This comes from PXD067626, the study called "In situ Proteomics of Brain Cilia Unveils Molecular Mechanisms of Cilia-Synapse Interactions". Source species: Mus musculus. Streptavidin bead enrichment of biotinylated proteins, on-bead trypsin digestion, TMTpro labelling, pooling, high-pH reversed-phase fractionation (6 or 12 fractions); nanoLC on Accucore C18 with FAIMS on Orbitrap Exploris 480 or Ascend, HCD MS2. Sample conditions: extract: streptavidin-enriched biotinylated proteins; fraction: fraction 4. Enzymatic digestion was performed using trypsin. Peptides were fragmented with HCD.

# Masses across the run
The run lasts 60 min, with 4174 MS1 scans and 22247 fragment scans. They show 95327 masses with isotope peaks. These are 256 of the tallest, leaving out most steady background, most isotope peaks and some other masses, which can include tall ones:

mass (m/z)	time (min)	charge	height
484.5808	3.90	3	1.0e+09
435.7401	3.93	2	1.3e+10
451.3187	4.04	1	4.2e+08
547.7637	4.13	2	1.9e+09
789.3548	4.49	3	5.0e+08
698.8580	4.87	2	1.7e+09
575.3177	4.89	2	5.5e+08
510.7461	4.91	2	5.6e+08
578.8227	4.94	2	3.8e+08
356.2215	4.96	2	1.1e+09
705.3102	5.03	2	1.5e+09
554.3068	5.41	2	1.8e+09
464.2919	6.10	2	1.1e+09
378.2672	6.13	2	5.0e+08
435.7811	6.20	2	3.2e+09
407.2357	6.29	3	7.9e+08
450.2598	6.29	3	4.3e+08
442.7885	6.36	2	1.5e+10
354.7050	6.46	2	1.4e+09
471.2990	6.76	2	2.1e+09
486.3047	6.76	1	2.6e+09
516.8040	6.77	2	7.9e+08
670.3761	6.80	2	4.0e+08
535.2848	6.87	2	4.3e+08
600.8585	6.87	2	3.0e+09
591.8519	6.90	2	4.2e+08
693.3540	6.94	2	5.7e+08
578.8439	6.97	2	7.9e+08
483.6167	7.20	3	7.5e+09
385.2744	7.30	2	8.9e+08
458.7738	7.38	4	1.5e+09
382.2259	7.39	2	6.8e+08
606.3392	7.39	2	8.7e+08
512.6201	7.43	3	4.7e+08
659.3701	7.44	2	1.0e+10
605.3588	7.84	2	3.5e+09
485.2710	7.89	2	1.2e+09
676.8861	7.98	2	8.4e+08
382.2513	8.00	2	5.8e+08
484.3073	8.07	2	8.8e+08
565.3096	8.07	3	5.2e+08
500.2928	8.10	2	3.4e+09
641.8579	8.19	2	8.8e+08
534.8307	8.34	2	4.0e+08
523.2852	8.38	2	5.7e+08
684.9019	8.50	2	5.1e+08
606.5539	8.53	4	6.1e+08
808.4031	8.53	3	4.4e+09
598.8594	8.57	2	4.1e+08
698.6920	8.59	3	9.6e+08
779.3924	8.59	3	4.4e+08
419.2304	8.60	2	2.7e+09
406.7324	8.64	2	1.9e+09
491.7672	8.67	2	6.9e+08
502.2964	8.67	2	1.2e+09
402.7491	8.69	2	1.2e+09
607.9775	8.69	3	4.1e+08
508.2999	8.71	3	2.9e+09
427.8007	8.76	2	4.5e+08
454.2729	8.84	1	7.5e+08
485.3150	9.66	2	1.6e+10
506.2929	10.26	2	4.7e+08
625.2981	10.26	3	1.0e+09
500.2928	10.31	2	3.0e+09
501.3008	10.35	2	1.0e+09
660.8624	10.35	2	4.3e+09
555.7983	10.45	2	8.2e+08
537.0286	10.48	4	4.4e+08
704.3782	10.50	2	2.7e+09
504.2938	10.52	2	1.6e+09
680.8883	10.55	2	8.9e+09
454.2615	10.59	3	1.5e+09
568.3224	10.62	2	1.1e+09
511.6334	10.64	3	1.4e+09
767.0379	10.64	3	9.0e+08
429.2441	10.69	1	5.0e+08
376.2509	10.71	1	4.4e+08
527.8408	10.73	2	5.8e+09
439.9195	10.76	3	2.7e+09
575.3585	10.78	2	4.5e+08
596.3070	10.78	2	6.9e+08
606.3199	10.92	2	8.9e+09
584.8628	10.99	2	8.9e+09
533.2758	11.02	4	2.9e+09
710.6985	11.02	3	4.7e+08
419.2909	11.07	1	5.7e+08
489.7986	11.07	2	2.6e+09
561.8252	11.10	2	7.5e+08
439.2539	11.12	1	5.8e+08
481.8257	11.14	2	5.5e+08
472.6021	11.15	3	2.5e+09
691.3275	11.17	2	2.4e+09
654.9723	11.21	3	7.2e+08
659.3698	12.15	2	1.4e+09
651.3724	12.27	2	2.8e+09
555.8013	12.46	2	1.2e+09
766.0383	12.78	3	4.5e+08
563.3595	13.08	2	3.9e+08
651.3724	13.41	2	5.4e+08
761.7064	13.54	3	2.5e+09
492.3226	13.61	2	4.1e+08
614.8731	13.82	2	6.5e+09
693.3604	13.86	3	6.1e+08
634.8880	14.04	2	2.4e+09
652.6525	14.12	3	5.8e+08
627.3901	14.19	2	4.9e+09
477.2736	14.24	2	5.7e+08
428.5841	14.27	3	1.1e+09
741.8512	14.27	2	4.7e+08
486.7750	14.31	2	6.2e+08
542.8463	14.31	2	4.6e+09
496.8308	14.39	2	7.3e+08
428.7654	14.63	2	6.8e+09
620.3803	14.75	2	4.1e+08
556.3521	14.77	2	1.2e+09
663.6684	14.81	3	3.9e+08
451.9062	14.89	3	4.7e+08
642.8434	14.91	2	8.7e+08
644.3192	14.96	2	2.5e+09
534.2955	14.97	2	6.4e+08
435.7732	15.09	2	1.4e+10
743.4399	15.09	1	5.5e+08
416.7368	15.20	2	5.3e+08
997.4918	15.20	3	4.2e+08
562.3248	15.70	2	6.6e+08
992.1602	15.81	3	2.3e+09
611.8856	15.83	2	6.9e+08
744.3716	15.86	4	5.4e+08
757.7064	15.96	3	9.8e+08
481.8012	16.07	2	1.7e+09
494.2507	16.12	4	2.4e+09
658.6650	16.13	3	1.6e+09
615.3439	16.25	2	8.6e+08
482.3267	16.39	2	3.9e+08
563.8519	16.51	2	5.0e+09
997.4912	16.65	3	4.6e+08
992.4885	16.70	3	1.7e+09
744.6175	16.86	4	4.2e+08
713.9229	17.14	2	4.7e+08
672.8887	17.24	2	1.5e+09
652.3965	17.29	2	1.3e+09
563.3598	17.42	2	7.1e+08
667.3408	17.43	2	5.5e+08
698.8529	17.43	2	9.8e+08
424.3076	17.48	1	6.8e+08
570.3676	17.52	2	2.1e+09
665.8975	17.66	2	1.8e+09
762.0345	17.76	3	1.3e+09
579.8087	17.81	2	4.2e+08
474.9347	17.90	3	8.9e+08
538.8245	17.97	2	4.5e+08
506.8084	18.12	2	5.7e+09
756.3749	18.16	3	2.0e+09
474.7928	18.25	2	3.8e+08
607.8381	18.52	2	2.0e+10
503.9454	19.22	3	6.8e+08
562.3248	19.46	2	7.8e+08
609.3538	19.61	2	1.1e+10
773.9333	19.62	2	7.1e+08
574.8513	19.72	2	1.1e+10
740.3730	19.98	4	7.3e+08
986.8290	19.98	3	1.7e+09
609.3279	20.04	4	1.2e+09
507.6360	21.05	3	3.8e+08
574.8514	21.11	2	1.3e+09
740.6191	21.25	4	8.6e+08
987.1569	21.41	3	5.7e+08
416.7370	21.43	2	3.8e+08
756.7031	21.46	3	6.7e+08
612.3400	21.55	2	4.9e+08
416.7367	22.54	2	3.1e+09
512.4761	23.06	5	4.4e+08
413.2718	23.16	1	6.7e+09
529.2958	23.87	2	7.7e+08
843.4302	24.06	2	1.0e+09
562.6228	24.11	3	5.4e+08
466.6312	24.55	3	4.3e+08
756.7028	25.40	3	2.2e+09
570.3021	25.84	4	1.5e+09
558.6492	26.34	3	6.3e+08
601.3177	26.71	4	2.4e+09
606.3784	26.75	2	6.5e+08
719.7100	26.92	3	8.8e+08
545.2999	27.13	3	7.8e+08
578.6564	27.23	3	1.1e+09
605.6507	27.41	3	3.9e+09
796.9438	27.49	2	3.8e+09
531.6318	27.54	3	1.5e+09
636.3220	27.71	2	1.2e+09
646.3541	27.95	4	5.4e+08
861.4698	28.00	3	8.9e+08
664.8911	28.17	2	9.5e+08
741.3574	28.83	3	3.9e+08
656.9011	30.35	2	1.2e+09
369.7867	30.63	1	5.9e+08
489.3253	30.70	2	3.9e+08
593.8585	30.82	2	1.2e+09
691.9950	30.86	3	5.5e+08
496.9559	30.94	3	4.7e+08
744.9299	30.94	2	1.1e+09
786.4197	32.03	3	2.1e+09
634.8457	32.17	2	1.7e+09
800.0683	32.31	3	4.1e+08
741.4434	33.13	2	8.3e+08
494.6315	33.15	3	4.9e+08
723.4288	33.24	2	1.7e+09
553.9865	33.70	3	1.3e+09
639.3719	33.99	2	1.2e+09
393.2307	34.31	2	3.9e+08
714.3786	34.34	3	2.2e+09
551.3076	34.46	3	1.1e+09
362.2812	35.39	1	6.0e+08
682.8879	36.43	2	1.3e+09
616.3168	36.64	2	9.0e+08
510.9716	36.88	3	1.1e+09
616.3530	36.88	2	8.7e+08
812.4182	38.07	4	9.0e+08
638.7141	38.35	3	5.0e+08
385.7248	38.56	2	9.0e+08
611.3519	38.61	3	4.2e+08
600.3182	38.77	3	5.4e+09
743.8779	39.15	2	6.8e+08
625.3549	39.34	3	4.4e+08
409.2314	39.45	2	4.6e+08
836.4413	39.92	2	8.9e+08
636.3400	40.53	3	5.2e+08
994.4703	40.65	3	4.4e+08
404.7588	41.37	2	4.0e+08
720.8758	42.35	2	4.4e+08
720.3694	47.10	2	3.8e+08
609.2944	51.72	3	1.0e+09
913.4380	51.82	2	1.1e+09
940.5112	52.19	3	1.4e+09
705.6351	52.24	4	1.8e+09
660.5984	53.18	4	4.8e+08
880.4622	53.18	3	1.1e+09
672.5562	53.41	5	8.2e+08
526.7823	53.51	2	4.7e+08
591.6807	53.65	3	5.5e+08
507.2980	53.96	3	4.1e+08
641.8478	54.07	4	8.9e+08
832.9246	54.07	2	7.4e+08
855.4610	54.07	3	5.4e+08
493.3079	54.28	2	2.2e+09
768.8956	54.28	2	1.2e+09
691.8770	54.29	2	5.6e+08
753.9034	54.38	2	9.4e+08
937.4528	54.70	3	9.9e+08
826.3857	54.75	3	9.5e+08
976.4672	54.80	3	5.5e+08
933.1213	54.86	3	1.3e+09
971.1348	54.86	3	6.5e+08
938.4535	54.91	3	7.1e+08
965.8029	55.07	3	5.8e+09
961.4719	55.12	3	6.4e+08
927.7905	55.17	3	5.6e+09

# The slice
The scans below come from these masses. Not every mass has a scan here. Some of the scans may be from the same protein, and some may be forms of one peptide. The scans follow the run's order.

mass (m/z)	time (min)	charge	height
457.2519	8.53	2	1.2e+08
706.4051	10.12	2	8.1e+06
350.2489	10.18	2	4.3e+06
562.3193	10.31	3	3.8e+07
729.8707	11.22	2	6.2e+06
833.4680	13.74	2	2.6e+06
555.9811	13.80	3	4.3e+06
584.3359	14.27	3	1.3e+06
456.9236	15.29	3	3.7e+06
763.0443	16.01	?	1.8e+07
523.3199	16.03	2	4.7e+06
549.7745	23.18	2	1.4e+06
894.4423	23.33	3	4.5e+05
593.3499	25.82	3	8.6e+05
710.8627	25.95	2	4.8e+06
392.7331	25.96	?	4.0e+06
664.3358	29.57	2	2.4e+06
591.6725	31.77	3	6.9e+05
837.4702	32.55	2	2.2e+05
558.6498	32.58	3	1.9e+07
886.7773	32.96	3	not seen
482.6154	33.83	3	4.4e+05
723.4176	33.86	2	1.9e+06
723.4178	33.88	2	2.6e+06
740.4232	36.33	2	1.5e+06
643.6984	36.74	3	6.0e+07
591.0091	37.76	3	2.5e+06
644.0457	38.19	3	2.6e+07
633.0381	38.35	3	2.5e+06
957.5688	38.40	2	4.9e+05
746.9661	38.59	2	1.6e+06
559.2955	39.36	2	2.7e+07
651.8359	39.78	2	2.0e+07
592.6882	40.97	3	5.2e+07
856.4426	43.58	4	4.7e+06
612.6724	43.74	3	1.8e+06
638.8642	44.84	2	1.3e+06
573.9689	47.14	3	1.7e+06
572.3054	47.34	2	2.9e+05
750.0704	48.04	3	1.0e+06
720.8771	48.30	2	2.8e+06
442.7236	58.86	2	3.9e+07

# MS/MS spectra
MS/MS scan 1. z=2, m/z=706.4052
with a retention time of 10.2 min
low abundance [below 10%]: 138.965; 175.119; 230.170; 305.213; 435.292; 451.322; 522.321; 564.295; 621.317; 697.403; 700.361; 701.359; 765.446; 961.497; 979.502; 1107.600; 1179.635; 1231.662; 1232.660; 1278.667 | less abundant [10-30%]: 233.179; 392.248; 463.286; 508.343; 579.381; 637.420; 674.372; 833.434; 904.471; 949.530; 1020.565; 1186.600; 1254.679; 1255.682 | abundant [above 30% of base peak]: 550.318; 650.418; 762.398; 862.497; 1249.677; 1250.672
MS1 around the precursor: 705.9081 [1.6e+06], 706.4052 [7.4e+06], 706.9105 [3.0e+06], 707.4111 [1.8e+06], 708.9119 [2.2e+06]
Hits:
1. [TMTpro]-SASPDAAGK[TMTpro] - very strong
Protein: Ankyrin-3 (Ank3, G5E8K5)
Peaks accounted for:
305.21: intact tag
392.25: b(1)
435.29: a(2)
451.32: y(1)
463.29: b(2)
508.34: y(2)
522.32: a(3)
550.32: b(3)
579.38: y(3)
650.42: y(4)
697.40: prec-H2O++
762.40: b(5)
765.45: y(5)
833.43: b(6)
862.50: y(6)
904.47: b(7)
949.53: y(7)
961.50: b(8)
1020.57: y(8)

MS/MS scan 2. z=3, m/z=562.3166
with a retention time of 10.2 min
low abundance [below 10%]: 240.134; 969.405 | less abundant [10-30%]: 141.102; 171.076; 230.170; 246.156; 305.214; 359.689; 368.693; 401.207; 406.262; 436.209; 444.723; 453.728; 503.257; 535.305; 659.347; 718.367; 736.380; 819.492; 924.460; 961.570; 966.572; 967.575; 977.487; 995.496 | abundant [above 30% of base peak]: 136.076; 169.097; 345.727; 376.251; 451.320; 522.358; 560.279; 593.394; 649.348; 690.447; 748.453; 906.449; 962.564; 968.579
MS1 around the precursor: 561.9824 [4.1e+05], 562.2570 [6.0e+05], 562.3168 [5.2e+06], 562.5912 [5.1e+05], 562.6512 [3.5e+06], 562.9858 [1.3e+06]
Hits:
1. [TMTpro]-TENSTSAPAAK[TMTpro] - very strong
Protein: Histone H1.0 (H1-0, P10922)
Peaks accounted for:
141.10: int. AP-CO
169.10: int. AP
240.13: int. APA
305.21: intact tag
345.73: y(4)++
406.26: b(1)
451.32: y(1)
522.36: y(2)
535.31: b(2)
593.39: y(3)
649.35: b(3)
690.45: y(4)
718.37: b(4)-H2O
736.38: b(4)
906.45: b(6)-H2O
924.46: b(6)
977.49: b(7)-H2O
995.50: b(7)

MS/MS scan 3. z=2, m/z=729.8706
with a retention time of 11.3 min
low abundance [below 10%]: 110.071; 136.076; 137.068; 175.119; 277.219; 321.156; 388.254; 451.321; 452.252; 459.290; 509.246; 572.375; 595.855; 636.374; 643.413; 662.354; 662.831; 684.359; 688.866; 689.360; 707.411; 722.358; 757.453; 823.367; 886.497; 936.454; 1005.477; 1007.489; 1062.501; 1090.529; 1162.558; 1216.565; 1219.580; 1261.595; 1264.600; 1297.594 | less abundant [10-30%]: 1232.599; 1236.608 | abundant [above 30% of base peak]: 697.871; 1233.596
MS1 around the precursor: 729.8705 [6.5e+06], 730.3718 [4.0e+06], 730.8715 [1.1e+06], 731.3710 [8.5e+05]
Hits:
1. [TMTpro]-M[Oxidation]ALANEGNYR - strong
Protein: Glutamine-dependent NAD(+) synthetase (Nadsyn1, Q711T7)
Peaks accounted for:
136.08: imm(Y)
175.12: y(1)
321.16: y(2)-NH3
452.25: b(1)
459.29: b(2)-CH4SO
509.25: y(4)
572.38: b(3)-CH4SO
636.37: b(3)
643.41: b(4)-CH4SO
697.87: prec-CH4SO++
707.41: b(4)
757.45: b(5)-CH4SO
823.37: y(7)
886.50: b(6)-CH4SO
936.45: y(8)
1007.49: y(9)

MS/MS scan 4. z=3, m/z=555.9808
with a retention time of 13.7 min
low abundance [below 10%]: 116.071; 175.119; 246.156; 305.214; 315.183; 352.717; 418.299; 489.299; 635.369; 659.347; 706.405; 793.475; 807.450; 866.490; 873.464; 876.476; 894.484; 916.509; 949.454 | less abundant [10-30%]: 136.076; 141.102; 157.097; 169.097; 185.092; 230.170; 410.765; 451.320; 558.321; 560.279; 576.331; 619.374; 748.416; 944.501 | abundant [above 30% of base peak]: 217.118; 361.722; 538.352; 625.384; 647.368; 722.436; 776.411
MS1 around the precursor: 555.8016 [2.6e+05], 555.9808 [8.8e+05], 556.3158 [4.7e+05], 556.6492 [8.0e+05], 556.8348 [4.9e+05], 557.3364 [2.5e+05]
Hits:
1. [TMTpro]-PSSAEPAPSSK[TMTpro] - very strong
Protein: Brain acid soluble protein 1 (Basp1, Q91XV3)
Peaks accounted for:
141.10: int. PA-CO
157.10: int. PS-CO
169.10: int. PA
185.09: int. PS
305.21: intact tag
352.72: y(4)-H2O++
361.72: y(4)++
451.32: y(1)
489.30: b(2)
538.35: y(2)
558.32: b(3)-H2O
576.33: b(3)
619.37: a(4)
625.38: y(3)
647.37: b(4)
722.44: y(4)
748.42: a(5)
776.41: b(5)
793.48: y(5)
873.46: b(6)
916.51: a(7)
944.50: b(7)

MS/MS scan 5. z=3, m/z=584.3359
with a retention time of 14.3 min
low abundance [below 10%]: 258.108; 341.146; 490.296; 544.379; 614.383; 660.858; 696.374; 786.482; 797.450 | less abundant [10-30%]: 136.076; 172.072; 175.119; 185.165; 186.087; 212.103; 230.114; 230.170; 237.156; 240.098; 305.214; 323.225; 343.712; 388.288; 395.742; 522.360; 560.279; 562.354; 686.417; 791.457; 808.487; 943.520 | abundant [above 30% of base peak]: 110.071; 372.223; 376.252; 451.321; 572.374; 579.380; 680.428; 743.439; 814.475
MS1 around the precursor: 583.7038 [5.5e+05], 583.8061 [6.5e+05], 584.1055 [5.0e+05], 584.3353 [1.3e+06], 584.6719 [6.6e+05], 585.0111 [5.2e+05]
Hits:
1. [TMTpro]-APVNGAEQTQK[TMTpro] - very strong
Protein: Tight junction protein 1 (Tjp1, P39447)
Peaks accounted for:
172.07: int. NG
212.10: int. QT-H2O
230.11: int. QT
240.10: int. EQ-H2O
258.11: int. EQ
305.21: intact tag
376.25: b(1)
395.74: y(4)-H2O++
451.32: y(1)
544.38: a(3)
562.35: y(2)-NH3
572.37: b(3)
579.38: y(2)
680.43: y(3)
686.42: b(4)
743.44: b(5)
786.48: a(6)
791.46: y(4)-NH3
797.45: b(6)-NH3
808.49: y(4)
814.48: b(6)
943.52: b(7)

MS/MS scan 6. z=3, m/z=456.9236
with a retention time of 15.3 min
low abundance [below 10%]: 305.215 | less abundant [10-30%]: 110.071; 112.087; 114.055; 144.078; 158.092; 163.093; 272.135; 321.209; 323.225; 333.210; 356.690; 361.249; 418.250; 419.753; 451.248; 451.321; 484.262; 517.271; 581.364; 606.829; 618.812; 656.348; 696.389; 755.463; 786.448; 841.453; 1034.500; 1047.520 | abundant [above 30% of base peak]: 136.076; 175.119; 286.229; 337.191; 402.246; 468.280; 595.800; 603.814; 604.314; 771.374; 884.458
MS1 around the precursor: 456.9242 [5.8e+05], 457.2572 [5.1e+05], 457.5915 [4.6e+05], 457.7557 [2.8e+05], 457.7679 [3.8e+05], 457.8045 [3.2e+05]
Hits:
1. [TMTpro]-YLDRDLNR - very strong
Protein: N-acyl-aromatic-L-amino acid amidohydrolase (carboxylate-forming) (Acy3, Q91XE4)
Peaks accounted for:
112.09: imm(R-NH3)
136.08: imm(Y)
158.09: y(1)-NH3
175.12: y(1)
272.14: y(2)-NH3
305.22: intact tag
337.19: y(5)++
402.25: y(3)
451.25: y(7)++
468.28: b(1)
484.26: b(5)++
517.27: y(4)
581.36: b(2)
656.35: y(5)-NH3
696.39: b(3)
771.37: y(6)-NH3
884.46: y(7)-NH3

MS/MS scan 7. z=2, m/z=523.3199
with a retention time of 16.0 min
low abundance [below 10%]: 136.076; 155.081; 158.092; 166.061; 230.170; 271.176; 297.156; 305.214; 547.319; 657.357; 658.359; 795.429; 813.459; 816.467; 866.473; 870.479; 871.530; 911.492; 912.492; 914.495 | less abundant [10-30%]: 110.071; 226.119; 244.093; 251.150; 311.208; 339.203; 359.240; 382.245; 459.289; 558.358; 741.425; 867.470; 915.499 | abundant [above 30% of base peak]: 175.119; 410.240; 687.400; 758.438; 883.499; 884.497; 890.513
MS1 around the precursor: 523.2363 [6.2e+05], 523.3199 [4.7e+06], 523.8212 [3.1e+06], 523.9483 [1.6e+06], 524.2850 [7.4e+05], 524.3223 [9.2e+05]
Hits:
1. [TMTpro]-PGVEAIR - very strong
Protein: NADH-ubiquinone oxidoreductase 75 kDa subunit, mitochondrial (Ndufs1, Q91VD9)
Peaks accounted for:
158.09: y(1)-NH3
175.12: y(1)
271.18: y(2)-NH3
305.21: intact tag
359.24: y(3)
459.29: b(2)
558.36: b(3)
687.40: b(4)
758.44: b(5)

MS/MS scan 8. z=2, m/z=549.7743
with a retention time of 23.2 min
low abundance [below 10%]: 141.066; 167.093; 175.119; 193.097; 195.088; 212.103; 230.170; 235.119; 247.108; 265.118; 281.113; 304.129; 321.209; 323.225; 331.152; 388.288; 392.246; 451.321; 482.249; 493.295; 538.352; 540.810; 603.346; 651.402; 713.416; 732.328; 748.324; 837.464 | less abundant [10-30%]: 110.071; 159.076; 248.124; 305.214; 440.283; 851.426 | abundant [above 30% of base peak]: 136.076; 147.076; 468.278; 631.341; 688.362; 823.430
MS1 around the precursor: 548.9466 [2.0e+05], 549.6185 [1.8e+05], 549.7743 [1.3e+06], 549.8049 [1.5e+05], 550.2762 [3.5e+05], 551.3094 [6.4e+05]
Hits:
1. [TMTpro]-YYGYTGA - strong
Protein: Serotransferrin (TF, Q29443, Bos taurus), a common contaminant
Peaks accounted for:
136.08: imm(Y)
141.07: int. TG-H2O
147.08: y(2)
159.08: int. TG
247.11: int. YT-H2O
248.12: y(3)
265.12: int. YT
305.21: intact tag
440.28: a(1)
468.28: b(1)
603.35: a(2)
631.34: b(2)
688.36: b(3)
823.43: a(4)
851.43: b(4)

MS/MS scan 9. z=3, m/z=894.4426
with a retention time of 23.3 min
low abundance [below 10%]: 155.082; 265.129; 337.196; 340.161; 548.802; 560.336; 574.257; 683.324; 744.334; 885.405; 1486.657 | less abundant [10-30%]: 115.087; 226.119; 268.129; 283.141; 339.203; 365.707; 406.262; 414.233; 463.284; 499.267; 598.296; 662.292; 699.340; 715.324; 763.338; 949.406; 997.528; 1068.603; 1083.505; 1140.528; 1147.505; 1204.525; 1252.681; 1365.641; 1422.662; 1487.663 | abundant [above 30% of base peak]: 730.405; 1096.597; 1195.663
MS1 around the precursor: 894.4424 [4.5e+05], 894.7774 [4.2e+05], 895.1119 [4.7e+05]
Hits:
1. [TMTpro]-TGPP[Oxidation]GPP[Oxidation]GVVGPQGPTGETGPM[Oxidation]GER - weak
2. [TMTpro]-TGPP[Oxidation]GPP[Oxidation]GVVGPQGPTGETGP[Oxidation]MGER - very weak
Same sequence; the site is what is uncertain.
Protein: Collagen alpha-1(V) chain (Col5a1, O88207), if the peptide is right
Fragments explained for the first candidate:
155.08: int. GP
226.12: int. PQ
268.13: int. GPP[Oxidation]
283.14: int. GPQ
340.16: int. GPQG
406.26: b(1)
463.28: b(2)
560.34: b(3)
574.26: y(11)++
598.30: y(6)-CH4SO
662.29: y(6)
683.32: y(14)-CH4SO++
699.34: y(7)-CH4SO
715.32: y(14)++
730.41: b(5)
763.34: y(7)
885.41: y(9)-CH4SO
949.41: y(9)
997.53: b(8)
1068.60: a(9)
1083.51: y(11)-CH4SO
1096.60: b(9)
1140.53: y(12)-CH4SO
1147.51: y(11)
1195.66: b(10)
1204.53: y(12)
1252.68: b(11)
1365.64: y(14)-CH4SO
1422.66: y(15)-CH4SO
1486.66: y(15)
1487.66: y(15) isotope

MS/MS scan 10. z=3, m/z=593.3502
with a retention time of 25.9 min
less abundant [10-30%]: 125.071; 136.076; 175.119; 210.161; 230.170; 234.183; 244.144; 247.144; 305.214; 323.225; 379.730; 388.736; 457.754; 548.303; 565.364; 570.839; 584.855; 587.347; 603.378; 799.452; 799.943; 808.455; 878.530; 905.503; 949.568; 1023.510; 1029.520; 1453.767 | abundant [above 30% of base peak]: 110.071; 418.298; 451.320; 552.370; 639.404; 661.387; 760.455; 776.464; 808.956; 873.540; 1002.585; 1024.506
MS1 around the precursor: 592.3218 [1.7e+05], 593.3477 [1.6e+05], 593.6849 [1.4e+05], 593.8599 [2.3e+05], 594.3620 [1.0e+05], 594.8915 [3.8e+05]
Hits:
1. [TMTpro]-GEGLVLEHSTK[TMTpro] - very strong
Protein: Amino acid transporter heavy chain SLC3A1 (Slc3a1, Q91WV7)
Peaks accounted for:
110.07: imm(H)
305.21: intact tag
379.73: y(4)-H2O++
388.74: y(4)++
451.32: y(1)
548.30: b(3)
552.37: y(2)
587.35: prec-H2O+++
639.40: y(3)
661.39: b(4)
760.46: b(5)
776.46: y(4)
873.54: b(6)
905.50: y(5)
1002.59: b(7)

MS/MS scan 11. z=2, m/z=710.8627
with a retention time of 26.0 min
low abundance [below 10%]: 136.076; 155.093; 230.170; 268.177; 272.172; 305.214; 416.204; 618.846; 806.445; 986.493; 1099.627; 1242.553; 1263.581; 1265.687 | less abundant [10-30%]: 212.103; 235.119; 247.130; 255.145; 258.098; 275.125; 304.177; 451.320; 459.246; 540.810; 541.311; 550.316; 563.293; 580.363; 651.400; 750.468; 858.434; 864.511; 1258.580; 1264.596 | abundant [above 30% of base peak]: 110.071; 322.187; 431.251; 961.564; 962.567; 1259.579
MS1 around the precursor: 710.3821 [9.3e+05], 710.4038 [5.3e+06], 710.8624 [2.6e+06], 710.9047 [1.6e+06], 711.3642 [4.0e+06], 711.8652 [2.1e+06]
Hits:
1. [TMTpro]-QYFDQYPR - strong
Protein: Tight junction protein 1 (Tjp1, P39447)
Peaks accounted for:
136.08: imm(Y)
255.15: y(2)-NH3
272.17: y(2)
305.21: intact tag
563.29: y(4)
858.43: b(4)
986.49: b(5)

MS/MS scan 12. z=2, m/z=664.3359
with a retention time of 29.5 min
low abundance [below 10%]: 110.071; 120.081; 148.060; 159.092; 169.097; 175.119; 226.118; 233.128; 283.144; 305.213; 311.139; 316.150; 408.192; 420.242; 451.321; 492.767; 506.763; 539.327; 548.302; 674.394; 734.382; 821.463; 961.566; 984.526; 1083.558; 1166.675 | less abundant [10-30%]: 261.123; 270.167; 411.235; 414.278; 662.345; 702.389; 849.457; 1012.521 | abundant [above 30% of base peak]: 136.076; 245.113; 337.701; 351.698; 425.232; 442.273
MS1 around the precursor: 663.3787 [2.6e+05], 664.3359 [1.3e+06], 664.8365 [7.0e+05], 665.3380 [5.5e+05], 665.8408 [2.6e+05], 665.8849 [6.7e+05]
Hits:
1. [TMTpro]-HPYFYAPE - very strong
Protein: Albumin (ALB, P02769, Bos taurus), a common contaminant
Peaks accounted for:
110.07: imm(H)
120.08: imm(F)
136.08: imm(Y)
148.06: y(1)
169.10: int. AP
233.13: int. PY-CO
245.11: y(2)
261.12: int. PY
283.14: int. YF-CO
305.21: intact tag
311.14: int. YF
316.15: y(3)
408.19: int. PYF
414.28: a(1)
425.23: b(4)++
442.27: b(1)
506.76: b(5)++
539.33: b(2)
674.39: a(3)
702.39: b(3)
821.46: a(4)
849.46: b(4)
984.53: a(5)
1012.52: b(5)
1083.56: b(6)

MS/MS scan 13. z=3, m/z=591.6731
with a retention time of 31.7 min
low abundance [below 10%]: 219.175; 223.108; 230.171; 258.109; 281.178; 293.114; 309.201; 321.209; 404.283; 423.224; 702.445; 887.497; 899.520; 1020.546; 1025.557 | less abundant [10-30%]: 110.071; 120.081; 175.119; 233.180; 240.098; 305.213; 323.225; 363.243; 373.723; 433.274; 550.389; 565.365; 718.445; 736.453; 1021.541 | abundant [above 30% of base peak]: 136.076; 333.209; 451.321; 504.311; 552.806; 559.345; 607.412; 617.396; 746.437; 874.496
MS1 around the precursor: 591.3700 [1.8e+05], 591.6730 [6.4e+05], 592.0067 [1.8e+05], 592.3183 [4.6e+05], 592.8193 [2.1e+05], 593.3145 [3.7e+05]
Hits:
1. [TMTpro]-QALEQYEGVK[TMTpro] - very strong
Protein: Switch-associated protein 70 (Swap70, Q6A028)
Peaks accounted for:
136.08: imm(Y)
240.10: int. EQ-H2O
258.11: int. EQ
293.11: int. YE
305.21: intact tag
433.27: b(1)
451.32: y(1)
504.31: b(2)
550.39: y(2)
607.41: y(3)
617.40: b(3)
718.45: y(4)-H2O
736.45: y(4)
746.44: b(4)
874.50: b(5)
899.52: y(5)

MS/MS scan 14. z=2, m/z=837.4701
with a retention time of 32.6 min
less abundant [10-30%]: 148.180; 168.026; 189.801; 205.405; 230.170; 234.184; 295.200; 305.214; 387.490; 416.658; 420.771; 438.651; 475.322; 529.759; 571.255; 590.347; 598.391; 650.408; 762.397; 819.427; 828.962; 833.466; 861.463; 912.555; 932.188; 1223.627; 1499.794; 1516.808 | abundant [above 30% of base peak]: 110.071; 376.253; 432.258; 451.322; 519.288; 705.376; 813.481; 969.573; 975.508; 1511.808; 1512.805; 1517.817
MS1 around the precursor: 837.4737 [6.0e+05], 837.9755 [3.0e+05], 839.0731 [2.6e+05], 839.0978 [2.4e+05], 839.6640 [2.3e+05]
Hits:
1. [TMTpro]-AVDDGVNTFK[TMTpro] - very strong
Protein: T-complex protein 1 subunit theta (Cct8, P42932)
Peaks accounted for:
305.21: intact tag
376.25: b(1)
451.32: y(1)
475.32: b(2)
590.35: b(3)
598.39: y(2)
705.38: b(4)
762.40: b(5)
813.48: y(4)
828.96: prec-NH3++
833.47: a(6)
861.46: b(6)
912.56: y(5)
969.57: y(6)
975.51: b(7)
1223.63: b(9)

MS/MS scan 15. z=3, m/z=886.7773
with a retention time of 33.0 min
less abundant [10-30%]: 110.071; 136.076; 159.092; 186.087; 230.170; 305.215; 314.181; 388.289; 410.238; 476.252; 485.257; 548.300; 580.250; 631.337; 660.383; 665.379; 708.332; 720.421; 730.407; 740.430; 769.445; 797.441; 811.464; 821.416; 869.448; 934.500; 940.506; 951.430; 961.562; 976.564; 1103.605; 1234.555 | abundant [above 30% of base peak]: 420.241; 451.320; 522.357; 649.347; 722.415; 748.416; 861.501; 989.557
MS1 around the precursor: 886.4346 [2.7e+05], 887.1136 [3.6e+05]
Hits:
1. [TMTpro]-DQTVIQNTDGNNNEAW[Dioxidation]AK[TMTpro] - strong
Protein: Serotransferrin (TF, Q29443, Bos taurus), a common contaminant
Peaks accounted for:
159.09: imm(W)
305.22: intact tag
420.24: b(1)
451.32: y(1)
522.36: y(2)
548.30: b(2)
631.34: b(3)-H2O
649.35: b(3)
720.42: a(4)
722.42: y(3)-H2O
730.41: b(4)-H2O
740.43: y(3)
748.42: b(4)
811.46: y(4)
861.50: b(5)
940.51: y(5)
961.56: a(6)
989.56: b(6)
1103.61: b(7)

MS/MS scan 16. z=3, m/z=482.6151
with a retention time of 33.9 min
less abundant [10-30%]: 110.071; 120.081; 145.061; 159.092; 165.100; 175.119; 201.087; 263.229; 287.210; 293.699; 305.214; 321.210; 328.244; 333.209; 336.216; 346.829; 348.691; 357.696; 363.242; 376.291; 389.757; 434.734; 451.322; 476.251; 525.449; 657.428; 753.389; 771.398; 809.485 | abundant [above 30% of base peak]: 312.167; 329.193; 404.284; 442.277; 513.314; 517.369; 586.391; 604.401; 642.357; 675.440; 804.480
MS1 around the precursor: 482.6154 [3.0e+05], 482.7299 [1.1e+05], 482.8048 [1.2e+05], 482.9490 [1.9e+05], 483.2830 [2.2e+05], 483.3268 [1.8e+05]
Hits:
1. [TMTpro]-VISAEEALPGR - very strong
Protein: Mitochondrial peptide methionine sulfoxide reductase (Msra, Q9D6Y7)
Peaks accounted for:
165.10: y(3)++
175.12: y(1)
201.09: int. AE
305.21: intact tag
312.17: y(3)-NH3
329.19: y(3)
376.29: a(1)
404.28: b(1)
442.28: y(4)
513.31: y(5)
517.37: b(2)
586.39: b(3)-H2O
604.40: b(3)
642.36: y(6)
657.43: b(4)-H2O
675.44: b(4)
753.39: y(7)-H2O
771.40: y(7)
804.48: b(5)

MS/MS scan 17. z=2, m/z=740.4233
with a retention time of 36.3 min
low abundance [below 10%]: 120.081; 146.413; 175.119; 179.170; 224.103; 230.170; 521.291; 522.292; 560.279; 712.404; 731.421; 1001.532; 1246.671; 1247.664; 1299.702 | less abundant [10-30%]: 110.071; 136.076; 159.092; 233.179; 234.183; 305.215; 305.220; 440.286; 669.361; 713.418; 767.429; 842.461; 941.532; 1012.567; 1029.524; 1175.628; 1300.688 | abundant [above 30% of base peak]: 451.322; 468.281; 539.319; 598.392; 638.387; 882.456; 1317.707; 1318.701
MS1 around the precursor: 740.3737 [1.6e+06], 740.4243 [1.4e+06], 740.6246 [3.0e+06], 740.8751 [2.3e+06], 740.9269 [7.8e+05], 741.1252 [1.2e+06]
Hits:
1. [TMTpro]-YAVEDFK[TMTpro] - very strong
Protein: Amino acid transporter heavy chain SLC3A1 (Slc3a1, Q91WV7)
Peaks accounted for:
120.08: imm(F)
136.08: imm(Y)
305.22: intact tag
440.29: a(1)
451.32: y(1)
468.28: b(1)
539.32: b(2)
598.39: y(2)
638.39: b(3)
713.42: y(3)
731.42: prec-H2O++
767.43: b(4)
842.46: y(4)
882.46: b(5)
941.53: y(5)
1001.53: a(6)
1012.57: y(6)
1029.52: b(6)

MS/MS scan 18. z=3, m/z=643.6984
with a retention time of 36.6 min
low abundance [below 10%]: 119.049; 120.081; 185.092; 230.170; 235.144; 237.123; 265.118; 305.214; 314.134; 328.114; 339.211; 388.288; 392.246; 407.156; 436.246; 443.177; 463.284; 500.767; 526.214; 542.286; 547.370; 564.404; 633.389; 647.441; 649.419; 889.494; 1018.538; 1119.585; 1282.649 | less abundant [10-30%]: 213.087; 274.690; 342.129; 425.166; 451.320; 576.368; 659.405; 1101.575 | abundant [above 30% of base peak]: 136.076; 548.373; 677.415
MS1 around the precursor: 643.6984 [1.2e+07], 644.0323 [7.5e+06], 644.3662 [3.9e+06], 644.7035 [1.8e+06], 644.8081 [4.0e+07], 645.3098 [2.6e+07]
Hits:
1. [TMTpro]-SALTPDETYVPK[TMTpro] - very strong
Protein: Albumin (ALB, P02769, Bos taurus), a common contaminant
Peaks accounted for:
136.08: imm(Y)
185.09: int. PD-CO
213.09: int. PD
237.12: int. TY-CO
265.12: int. TY
274.69: y(2)++
305.21: intact tag
314.13: int. TPD
342.13: int. PDE
392.25: b(1)
443.18: int. TPDE
451.32: y(1)
463.28: b(2)
548.37: y(2)
576.37: b(3)
647.44: y(3)
649.42: a(4)
659.41: b(4)-H2O
677.42: b(4)
889.49: b(6)
1018.54: b(7)
1101.58: b(8)-H2O
1119.59: b(8)
1282.65: b(9)

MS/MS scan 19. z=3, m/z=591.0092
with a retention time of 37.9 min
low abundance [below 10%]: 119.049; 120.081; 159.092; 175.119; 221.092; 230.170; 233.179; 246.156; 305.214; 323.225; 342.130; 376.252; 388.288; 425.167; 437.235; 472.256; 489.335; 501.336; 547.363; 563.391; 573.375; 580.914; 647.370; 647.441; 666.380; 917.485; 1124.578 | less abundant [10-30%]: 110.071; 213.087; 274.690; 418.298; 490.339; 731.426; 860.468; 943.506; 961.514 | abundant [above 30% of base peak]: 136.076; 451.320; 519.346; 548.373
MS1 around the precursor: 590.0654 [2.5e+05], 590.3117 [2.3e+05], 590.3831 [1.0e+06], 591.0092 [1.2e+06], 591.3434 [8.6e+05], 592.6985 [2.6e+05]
Compared with scan 18, this peptide measures about 158.07 Da lighter. Shared peaks include scan 18's y(1), y(2), y(2)++ and y(3). Moved by the same mass: scan 18's b(3) to 418.30 (b(1) here), b(4) to 519.35 (b(2) here), b(6) to 731.43 (b(4) here), b(7) to 860.47 (b(5) here), b(8) to 961.51 (b(6) here).
Hits:
1. [TMTpro]-LTPDETYVPK[TMTpro] - very strong
Protein: Albumin (ALB, P02769, Bos taurus), a common contaminant
Peaks accounted for:
136.08: imm(Y)
213.09: int. PD
274.69: y(2)++
305.21: intact tag
342.13: int. PDE
418.30: b(1)
451.32: y(1)
501.34: b(2)-H2O
519.35: b(2)
548.37: y(2)
647.44: y(3)
731.43: b(4)
860.47: b(5)
943.51: b(6)-H2O
961.51: b(6)
1124.58: b(7)

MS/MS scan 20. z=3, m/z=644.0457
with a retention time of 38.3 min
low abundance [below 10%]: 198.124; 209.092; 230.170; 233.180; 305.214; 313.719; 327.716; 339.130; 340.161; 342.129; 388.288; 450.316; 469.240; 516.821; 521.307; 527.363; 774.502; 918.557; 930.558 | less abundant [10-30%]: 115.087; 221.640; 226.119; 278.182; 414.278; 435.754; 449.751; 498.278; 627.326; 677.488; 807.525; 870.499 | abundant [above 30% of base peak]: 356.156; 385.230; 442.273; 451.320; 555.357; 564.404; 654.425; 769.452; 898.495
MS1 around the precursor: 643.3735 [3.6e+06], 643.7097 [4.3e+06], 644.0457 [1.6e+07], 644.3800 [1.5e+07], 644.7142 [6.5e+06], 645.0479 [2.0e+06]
Hits: no confident match

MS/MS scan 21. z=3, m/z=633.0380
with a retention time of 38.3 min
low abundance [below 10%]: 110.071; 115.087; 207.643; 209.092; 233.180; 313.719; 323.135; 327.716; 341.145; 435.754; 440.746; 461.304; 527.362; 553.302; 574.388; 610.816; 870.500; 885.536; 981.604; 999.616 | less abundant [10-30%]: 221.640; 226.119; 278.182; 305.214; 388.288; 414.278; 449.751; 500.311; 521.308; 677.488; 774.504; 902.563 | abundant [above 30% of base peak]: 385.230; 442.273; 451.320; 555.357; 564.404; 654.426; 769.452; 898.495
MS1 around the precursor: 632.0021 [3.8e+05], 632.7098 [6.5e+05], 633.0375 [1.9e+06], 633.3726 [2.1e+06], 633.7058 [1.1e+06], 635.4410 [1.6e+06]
Hits:
1. [TMTpro]-HLVDEPQN[Ammonia-loss]LIK[TMTpro] - moderate
2. [TMTpro]-HLVDEPQ[Ammonia-loss]NLIK[TMTpro] - very weak
Same sequence; the site is what is uncertain.
Protein: Albumin (ALB, P02769, Bos taurus), a common contaminant, if the peptide is right
Fragments explained for the first candidate:
110.07: imm(H)
221.64: b(1)++
226.12: int. PQ
278.18: b(2)++
305.21: intact tag
323.14: int. PQN[Ammonia-loss]
327.72: b(3)++
385.23: b(4)++
414.28: a(1)
440.75: b(5)-H2O++
442.27: b(1)
449.75: b(5)++
451.32: y(1)
500.31: y(6)++
527.36: a(2)
553.30: b(7)-H2O++
555.36: b(2)
564.40: y(2)
610.82: b(8)++
654.43: b(3)
677.49: y(3)
769.45: b(4)
774.50: y(4)
870.50: a(5)
885.54: y(5)-NH3
898.50: b(5)
902.56: y(5)
999.62: y(6)

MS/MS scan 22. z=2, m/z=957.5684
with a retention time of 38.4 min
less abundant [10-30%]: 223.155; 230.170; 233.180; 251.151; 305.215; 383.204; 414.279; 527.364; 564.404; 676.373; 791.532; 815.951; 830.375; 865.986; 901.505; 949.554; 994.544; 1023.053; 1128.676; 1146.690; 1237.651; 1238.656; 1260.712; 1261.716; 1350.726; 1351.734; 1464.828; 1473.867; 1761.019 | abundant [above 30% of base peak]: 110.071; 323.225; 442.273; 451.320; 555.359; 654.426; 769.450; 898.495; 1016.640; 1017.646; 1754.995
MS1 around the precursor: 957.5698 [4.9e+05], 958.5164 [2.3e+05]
Hits:
1. [TMTpro]-HLVDEPQNLIK[TMTpro] - very strong
Protein: Albumin (ALB, P02769, Bos taurus), a common contaminant
Peaks accounted for:
110.07: imm(H)
305.22: intact tag
414.28: a(1)
442.27: b(1)
451.32: y(1)
527.36: a(2)
555.36: b(2)
564.40: y(2)
654.43: b(3)
769.45: b(4)
791.53: y(4)
898.50: b(5)
1016.64: y(6)
1017.65: y(6) isotope
1237.65: b(8)
1238.66: b(8) isotope
1260.71: y(8)
1261.72: y(8) isotope
1350.73: b(9)
1351.73: b(9) isotope

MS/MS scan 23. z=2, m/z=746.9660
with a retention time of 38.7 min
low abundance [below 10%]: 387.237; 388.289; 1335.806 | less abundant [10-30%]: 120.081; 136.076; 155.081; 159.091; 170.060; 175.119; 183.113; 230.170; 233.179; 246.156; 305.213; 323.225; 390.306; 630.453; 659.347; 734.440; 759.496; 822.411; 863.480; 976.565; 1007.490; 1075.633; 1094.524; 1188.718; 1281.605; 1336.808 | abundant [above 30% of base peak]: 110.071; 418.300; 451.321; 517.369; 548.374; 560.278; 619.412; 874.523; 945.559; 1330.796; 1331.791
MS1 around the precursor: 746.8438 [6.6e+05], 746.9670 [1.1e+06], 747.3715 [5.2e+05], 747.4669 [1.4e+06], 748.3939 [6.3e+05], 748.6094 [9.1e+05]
Hits:
1. [TMTpro]-LVIEDAPK[TMTpro] - very strong
Protein: Ankyrin-3 (Ank3, G5E8K5)
Peaks accounted for:
305.21: intact tag
390.31: a(1)
418.30: b(1)
451.32: y(1)
517.37: b(2)
548.37: y(2)
619.41: y(3)
630.45: b(3)
734.44: y(4)
759.50: b(4)
863.48: y(5)
874.52: b(5)
945.56: b(6)
976.57: y(6)
1075.63: y(7)

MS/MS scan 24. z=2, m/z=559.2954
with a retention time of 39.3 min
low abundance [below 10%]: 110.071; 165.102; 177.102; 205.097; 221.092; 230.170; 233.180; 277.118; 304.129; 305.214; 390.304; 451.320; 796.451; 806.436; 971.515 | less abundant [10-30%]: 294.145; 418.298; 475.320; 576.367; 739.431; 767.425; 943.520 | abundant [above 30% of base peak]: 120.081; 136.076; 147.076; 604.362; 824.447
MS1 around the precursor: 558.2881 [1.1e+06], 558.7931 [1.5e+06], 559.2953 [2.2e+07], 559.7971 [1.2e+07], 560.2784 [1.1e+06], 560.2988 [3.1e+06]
Hits:
1. [TMTpro]-LGEYGFQ - very strong
Protein: Albumin (ALB, P02769, Bos taurus), a common contaminant
Peaks accounted for:
120.08: imm(F)
136.08: imm(Y)
147.08: y(1)
177.10: int. GF-CO
205.10: int. GF
221.09: int. YG
277.12: y(2)-NH3
294.15: y(2)
305.21: intact tag
390.30: a(1)
418.30: b(1)
475.32: b(2)
576.37: a(3)
604.36: b(3)
739.43: a(4)
767.43: b(4)
796.45: a(5)
806.44: b(5)-H2O
824.45: b(5)
943.52: a(6)
971.52: b(6)

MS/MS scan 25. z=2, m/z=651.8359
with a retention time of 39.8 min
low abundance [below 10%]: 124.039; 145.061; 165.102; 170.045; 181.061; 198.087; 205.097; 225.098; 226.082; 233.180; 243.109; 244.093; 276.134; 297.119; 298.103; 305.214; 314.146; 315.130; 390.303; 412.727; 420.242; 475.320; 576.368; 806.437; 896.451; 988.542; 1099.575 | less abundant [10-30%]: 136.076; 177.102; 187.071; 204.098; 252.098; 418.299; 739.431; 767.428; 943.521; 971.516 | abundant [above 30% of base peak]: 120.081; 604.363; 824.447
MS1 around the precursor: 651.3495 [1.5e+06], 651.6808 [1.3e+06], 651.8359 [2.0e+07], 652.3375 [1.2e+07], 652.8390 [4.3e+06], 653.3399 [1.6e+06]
Compared with scan 24, the neutral mass is about 185.08 Da heavier. The peaks in common include that scan's b(1), b(2), b(3), b(4), b(5) and b(6).
Hits:
1. [TMTpro]-LGEYGFQNA - very strong
Protein: Albumin (ALB, P02769, Bos taurus), a common contaminant
Peaks accounted for:
120.08: imm(F)
136.08: imm(Y)
177.10: int. GF-CO
187.07: y(2)-NH3
204.10: y(2)
205.10: int. GF
243.11: int. QN
276.13: int. FQ
305.21: intact tag
314.15: y(3)-H2O
315.13: y(3)-NH3
390.30: a(1)
418.30: b(1)
475.32: b(2)
576.37: a(3)
604.36: b(3)
739.43: a(4)
767.43: b(4)
806.44: b(5)-H2O
824.45: b(5)
943.52: a(6)
971.52: b(6)
1099.58: b(7)

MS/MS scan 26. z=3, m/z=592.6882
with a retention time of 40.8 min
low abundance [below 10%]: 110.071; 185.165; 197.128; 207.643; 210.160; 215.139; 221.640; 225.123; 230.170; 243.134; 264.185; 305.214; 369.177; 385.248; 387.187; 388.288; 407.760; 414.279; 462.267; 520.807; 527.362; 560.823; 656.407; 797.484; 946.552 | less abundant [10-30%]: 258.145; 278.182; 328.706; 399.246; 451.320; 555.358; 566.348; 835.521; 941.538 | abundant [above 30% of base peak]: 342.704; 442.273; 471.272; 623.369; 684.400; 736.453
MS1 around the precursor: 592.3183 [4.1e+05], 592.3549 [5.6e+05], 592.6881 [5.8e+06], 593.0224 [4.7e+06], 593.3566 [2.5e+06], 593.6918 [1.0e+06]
Hits:
1. [TMTpro]-HLEISVNDLK[TMTpro] - strong
Protein: NALP-beta (Nlrp4d, Q66X24)
Peaks accounted for:
110.07: imm(H)
215.14: int. LE-CO
221.64: b(1)++
225.12: int. LE-H2O
243.13: int. LE
278.18: b(2)++
305.21: intact tag
342.70: b(3)++
399.25: b(4)++
414.28: a(1)
442.27: b(1)
451.32: y(1)
527.36: a(2)
555.36: b(2)
656.41: a(3)
684.40: b(3)
797.48: b(4)

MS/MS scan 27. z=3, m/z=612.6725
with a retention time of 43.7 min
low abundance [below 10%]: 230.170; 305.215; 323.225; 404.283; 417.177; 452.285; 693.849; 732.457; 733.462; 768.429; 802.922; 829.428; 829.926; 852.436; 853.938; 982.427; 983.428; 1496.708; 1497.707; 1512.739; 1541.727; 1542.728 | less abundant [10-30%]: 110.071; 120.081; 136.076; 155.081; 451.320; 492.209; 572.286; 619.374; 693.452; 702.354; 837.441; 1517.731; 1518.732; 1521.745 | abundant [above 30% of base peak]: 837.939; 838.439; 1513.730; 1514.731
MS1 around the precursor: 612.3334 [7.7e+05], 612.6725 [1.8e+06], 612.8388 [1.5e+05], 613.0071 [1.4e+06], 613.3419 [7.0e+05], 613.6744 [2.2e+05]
Hits:
1. [TMTpro]-FIQSPEDLEK[TMTpro] with a sodium ion in place of a proton (+21.982 Da); the site is not settled - very weak
2. [TMTpro]-FHERSHTGEK[TMTpro] - very weak
Another sequence also explains some of the peaks.
Protein: Glutathione S-transferase A1 (Gsta1, P13745) (or a close relative), if the peptide is right
Fragments explained for the first candidate:
120.08: imm(F)
305.22: intact tag
451.32: y(1)
452.29: b(1)
572.29: y(7)++
693.45: y(3)

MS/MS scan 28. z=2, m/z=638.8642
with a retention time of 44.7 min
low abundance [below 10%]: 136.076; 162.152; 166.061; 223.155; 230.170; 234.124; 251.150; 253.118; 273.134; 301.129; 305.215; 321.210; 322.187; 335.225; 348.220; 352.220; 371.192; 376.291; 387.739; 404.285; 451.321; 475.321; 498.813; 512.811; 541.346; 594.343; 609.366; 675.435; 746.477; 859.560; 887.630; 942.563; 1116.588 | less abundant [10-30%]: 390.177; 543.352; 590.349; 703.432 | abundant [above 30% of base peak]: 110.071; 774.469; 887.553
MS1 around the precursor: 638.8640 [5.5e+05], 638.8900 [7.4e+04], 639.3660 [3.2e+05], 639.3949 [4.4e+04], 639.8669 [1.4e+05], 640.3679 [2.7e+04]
Hits:
1. [TMTpro]-VADIALHYA - very strong
Protein: T-complex protein 1 subunit theta (Cct8, P42932)
Peaks accounted for:
110.07: imm(H)
136.08: imm(Y)
223.16: int. LH-CO
251.15: int. LH
253.12: y(2)
273.13: int. HY-CO
301.13: int. HY
305.22: intact tag
322.19: int. ALH
371.19: int. ADIA
376.29: a(1)
390.18: y(3)
404.29: b(1)
475.32: b(2)
512.81: b(7)++
590.35: b(3)
594.34: b(8)++
675.44: a(4)
703.43: b(4)
746.48: a(5)
774.47: b(5)
859.56: a(6)
887.55: b(6)

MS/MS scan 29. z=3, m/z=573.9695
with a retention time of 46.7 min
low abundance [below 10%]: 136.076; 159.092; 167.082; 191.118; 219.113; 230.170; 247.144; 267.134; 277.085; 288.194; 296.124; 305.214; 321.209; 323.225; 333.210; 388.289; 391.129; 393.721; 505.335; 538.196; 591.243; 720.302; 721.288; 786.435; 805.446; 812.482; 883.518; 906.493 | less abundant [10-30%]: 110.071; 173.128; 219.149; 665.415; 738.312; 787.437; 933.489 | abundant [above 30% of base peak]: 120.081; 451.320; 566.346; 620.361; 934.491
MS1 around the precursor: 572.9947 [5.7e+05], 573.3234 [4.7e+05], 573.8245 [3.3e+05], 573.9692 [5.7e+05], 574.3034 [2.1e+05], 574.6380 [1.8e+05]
Hits:
1. TVM[Oxidation]ENFVAFVDK[TMTpro] - very strong
Protein: Albumin (ALB, P02769, Bos taurus), a common contaminant
Peaks accounted for:
120.08: imm(F)
173.13: a(2)
191.12: int. AF-CO
219.11: int. AF
219.15: int. FV-CO
247.14: int. FV
277.09: int. M[Oxidation]E
305.21: intact tag
333.21: y(3)++
391.13: int. M[Oxidation]EN
451.32: y(1)
538.20: int. M[Oxidation]ENF
566.35: y(2)
591.24: b(5)
665.42: y(3)
720.30: b(6)-H2O
721.29: b(6)-NH3
738.31: b(6)
812.48: y(4)
883.52: y(5)

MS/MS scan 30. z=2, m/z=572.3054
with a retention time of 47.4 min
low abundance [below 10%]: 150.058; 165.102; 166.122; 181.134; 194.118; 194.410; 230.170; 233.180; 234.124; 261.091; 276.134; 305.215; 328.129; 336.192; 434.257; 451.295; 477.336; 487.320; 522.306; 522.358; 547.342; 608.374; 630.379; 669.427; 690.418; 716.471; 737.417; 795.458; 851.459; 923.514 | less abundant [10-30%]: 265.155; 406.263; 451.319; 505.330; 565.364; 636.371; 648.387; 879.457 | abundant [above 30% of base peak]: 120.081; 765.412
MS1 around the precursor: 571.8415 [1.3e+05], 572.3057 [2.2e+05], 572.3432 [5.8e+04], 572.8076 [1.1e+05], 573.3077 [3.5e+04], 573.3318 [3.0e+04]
Hits:
1. [TMTpro]-TVMENFV - strong
Protein: Albumin (ALB, P02769, Bos taurus), a common contaminant
Peaks accounted for:
120.08: imm(F)
261.09: int. ME
265.16: y(2)
305.22: intact tag
406.26: b(1)
477.34: a(2)
487.32: b(2)-H2O
505.33: b(2)
608.37: a(3)
636.37: b(3)
737.42: a(4)
765.41: b(4)
851.46: a(5)
879.46: b(5)

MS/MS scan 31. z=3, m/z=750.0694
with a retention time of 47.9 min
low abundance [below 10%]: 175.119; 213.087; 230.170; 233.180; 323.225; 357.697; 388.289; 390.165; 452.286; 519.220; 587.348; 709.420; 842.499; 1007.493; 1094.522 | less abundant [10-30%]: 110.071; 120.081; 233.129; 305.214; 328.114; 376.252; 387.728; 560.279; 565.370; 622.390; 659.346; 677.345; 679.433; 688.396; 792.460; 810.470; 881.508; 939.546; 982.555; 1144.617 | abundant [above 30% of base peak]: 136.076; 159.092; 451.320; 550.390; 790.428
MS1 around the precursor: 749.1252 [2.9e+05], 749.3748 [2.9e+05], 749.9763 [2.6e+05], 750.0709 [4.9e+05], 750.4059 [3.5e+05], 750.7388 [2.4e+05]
Hits:
1. [TMTpro]-FLGSTATPDDPYEVK[TMTpro] - very strong
Protein: N-acyl-aromatic-L-amino acid amidohydrolase (carboxylate-forming) (Acy3, Q91XE4)
Peaks accounted for:
120.08: imm(F)
136.08: imm(Y)
213.09: int. PD
305.21: intact tag
328.11: int. PDD
390.17: int. PYE
451.32: y(1)
452.29: b(1)
550.39: y(2)
565.37: b(2)
622.39: b(3)
679.43: y(3)
709.42: b(4)
792.46: b(5)-H2O
810.47: b(5)
842.50: y(4)
881.51: b(6)
939.55: y(5)
982.56: b(7)

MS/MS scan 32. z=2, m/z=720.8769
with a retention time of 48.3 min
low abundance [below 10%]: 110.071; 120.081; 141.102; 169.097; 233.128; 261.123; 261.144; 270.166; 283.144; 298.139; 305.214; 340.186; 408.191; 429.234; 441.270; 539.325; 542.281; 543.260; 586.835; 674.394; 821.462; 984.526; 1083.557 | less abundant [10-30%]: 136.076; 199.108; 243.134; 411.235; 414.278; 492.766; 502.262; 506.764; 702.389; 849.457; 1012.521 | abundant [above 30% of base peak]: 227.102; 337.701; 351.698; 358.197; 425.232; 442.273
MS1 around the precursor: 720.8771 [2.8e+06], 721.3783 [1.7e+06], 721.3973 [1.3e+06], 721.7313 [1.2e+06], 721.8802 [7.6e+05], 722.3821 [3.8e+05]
Compared with scan 12, this peptide measures about 113.08 Da heavier. Recurring here: scan 12's b(1), b(2), b(3), b(4), b(4)++, b(5), b(5)++ and b(6). Shifted by that mass: that scan's y(1) to 261.14 (y(2) here), y(2) to 358.20 (y(3) here), y(3) to 429.23 (y(4) here).
Hits:
1. [TMTpro]-HPYFYAPEL - very strong
Protein: Albumin (ALB, P02769, Bos taurus), a common contaminant
Peaks accounted for:
110.07: imm(H)
120.08: imm(F)
136.08: imm(Y)
141.10: int. AP-CO
169.10: int. AP
199.11: int. PE-CO
227.10: int. PE
233.13: int. PY-CO
243.13: y(2)-H2O
261.12: int. PY
261.14: y(2)
298.14: int. APE
305.21: intact tag
340.19: y(3)-H2O
358.20: y(3)
408.19: int. PYF
414.28: a(1)
425.23: b(4)++
429.23: y(4)
442.27: b(1)
506.76: b(5)++
539.33: b(2)
542.28: b(6)++
674.39: a(3)
702.39: b(3)
821.46: a(4)
849.46: b(4)
984.53: a(5)
1012.52: b(5)
1083.56: b(6)

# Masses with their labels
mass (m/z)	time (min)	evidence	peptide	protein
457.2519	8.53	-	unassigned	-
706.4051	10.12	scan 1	[TMTpro]-SASPDAAGK[TMTpro]	Ank3
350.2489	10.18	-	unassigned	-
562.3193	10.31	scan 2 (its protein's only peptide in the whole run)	[TMTpro]-TENSTSAPAAK[TMTpro]	H1-0 (rests on one peptide)
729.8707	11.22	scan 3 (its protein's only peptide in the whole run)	[TMTpro]-M[Oxidation]ALANEGNYR	Nadsyn1 (rests on one peptide)
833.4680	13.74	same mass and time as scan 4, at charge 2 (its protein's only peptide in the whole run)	[TMTpro]-PSSAEPAPSSK[TMTpro]	Basp1 (rests on one peptide)
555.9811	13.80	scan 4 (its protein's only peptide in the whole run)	[TMTpro]-PSSAEPAPSSK[TMTpro]	Basp1 (rests on one peptide)
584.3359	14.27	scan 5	[TMTpro]-APVNGAEQTQK[TMTpro]	Tjp1
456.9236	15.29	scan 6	[TMTpro]-YLDRDLNR	Acy3
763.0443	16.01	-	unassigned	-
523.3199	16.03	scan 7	[TMTpro]-PGVEAIR	Ndufs1
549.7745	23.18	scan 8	[TMTpro]-YYGYTGA	TF of Bos taurus, a contaminant
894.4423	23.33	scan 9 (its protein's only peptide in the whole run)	[TMTpro]-TGPP[Oxidation]GPP[Oxidation]GVVGPQGPTGETGPM[Oxidation]GER (uncertain)	Col5a1, if the peptide is right (rests on one peptide)
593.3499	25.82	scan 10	[TMTpro]-GEGLVLEHSTK[TMTpro]	Slc3a1
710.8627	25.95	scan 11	[TMTpro]-QYFDQYPR	Tjp1
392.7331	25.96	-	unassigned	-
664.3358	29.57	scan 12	[TMTpro]-HPYFYAPE	ALB of Bos taurus, a contaminant
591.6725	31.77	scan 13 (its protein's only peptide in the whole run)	[TMTpro]-QALEQYEGVK[TMTpro]	Swap70 (rests on one peptide)
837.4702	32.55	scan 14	[TMTpro]-AVDDGVNTFK[TMTpro]	Cct8
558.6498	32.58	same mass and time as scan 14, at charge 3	[TMTpro]-AVDDGVNTFK[TMTpro]	Cct8
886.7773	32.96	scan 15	[TMTpro]-DQTVIQNTDGNNNEAW[Dioxidation]AK[TMTpro]	TF of Bos taurus, a contaminant
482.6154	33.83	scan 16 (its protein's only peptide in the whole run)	[TMTpro]-VISAEEALPGR	Msra (rests on one peptide)
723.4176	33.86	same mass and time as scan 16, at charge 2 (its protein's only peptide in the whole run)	[TMTpro]-VISAEEALPGR	Msra (rests on one peptide)
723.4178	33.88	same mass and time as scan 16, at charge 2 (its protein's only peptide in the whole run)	[TMTpro]-VISAEEALPGR	Msra (rests on one peptide)
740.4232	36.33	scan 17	[TMTpro]-YAVEDFK[TMTpro]	Slc3a1
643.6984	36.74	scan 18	[TMTpro]-SALTPDETYVPK[TMTpro]	ALB of Bos taurus, a contaminant
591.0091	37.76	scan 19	[TMTpro]-LTPDETYVPK[TMTpro]	ALB of Bos taurus, a contaminant
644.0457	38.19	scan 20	unassigned	-
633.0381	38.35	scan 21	[TMTpro]-HLVDEPQN[Ammonia-loss]LIK[TMTpro] (uncertain)	ALB of Bos taurus, a contaminant, if the peptide is right
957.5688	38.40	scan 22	[TMTpro]-HLVDEPQNLIK[TMTpro]	ALB of Bos taurus, a contaminant
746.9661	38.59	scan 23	[TMTpro]-LVIEDAPK[TMTpro]	Ank3
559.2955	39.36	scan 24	[TMTpro]-LGEYGFQ	ALB of Bos taurus, a contaminant
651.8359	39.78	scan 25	[TMTpro]-LGEYGFQNA	ALB of Bos taurus, a contaminant
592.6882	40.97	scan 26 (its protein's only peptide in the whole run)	[TMTpro]-HLEISVNDLK[TMTpro]	Nlrp4d (rests on one peptide)
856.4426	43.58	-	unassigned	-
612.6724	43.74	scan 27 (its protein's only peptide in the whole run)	[TMTpro]-FIQSPEDLEK[TMTpro] with a sodium ion in place of a proton (+21.982 Da) (unlocalised) (only a guess)	Gsta1 (or a close relative), if the peptide is right (rests on one peptide)
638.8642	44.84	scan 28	[TMTpro]-VADIALHYA	Cct8
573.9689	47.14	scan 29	TVM[Oxidation]ENFVAFVDK[TMTpro]	ALB of Bos taurus, a contaminant
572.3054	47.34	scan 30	[TMTpro]-TVMENFV	ALB of Bos taurus, a contaminant
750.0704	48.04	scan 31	[TMTpro]-FLGSTATPDDPYEVK[TMTpro]	Acy3
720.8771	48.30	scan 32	[TMTpro]-HPYFYAPEL	ALB of Bos taurus, a contaminant
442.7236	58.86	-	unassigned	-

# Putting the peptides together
- Scans 1 and 23: 2 peptides of Ankyrin-3 (Ank3, G5E8K5). These scans cover residues 571-579 and 1898-1905 of its 1961 residues.
- Scans 5 and 11: 2 peptides of Tight junction protein 1 (Tjp1, P39447). These scans cover residues 1189-1196 and 1505-1515 of its 1745 residues.
- Scans 6 and 31: 2 peptides of N-acyl-aromatic-L-amino acid amidohydrolase (carboxylate-forming) (Acy3, Q91XE4). These scans cover residues 64-71 and 77-91 of its 318 residues.
- Scans 8 and 15: 2 peptides of Serotransferrin (TF, Q29443, Bos taurus), a common contaminant. These scans cover residues 540-546 and 561-578 of its 704 residues.
- Scans 10 and 17: 2 peptides of Amino acid transporter heavy chain SLC3A1 (Slc3a1, Q91WV7). These scans cover residues 174-180 and 643-653 of its 685 residues.
- Scans 12, 18, 19, 22, 24, 25, 29, 30 and 32: 9 peptides of Albumin (ALB, P02769, Bos taurus), a common contaminant. These scans cover residues 169-177, 402-412, 421-429, 512-523 and 569-580 of its 607 residues. Scan 21 may belong here too.
- Scans 14 and 28: 2 peptides of T-complex protein 1 subunit theta (Cct8, P42932). These scans cover residues 297-305 and 391-400 of its 548 residues.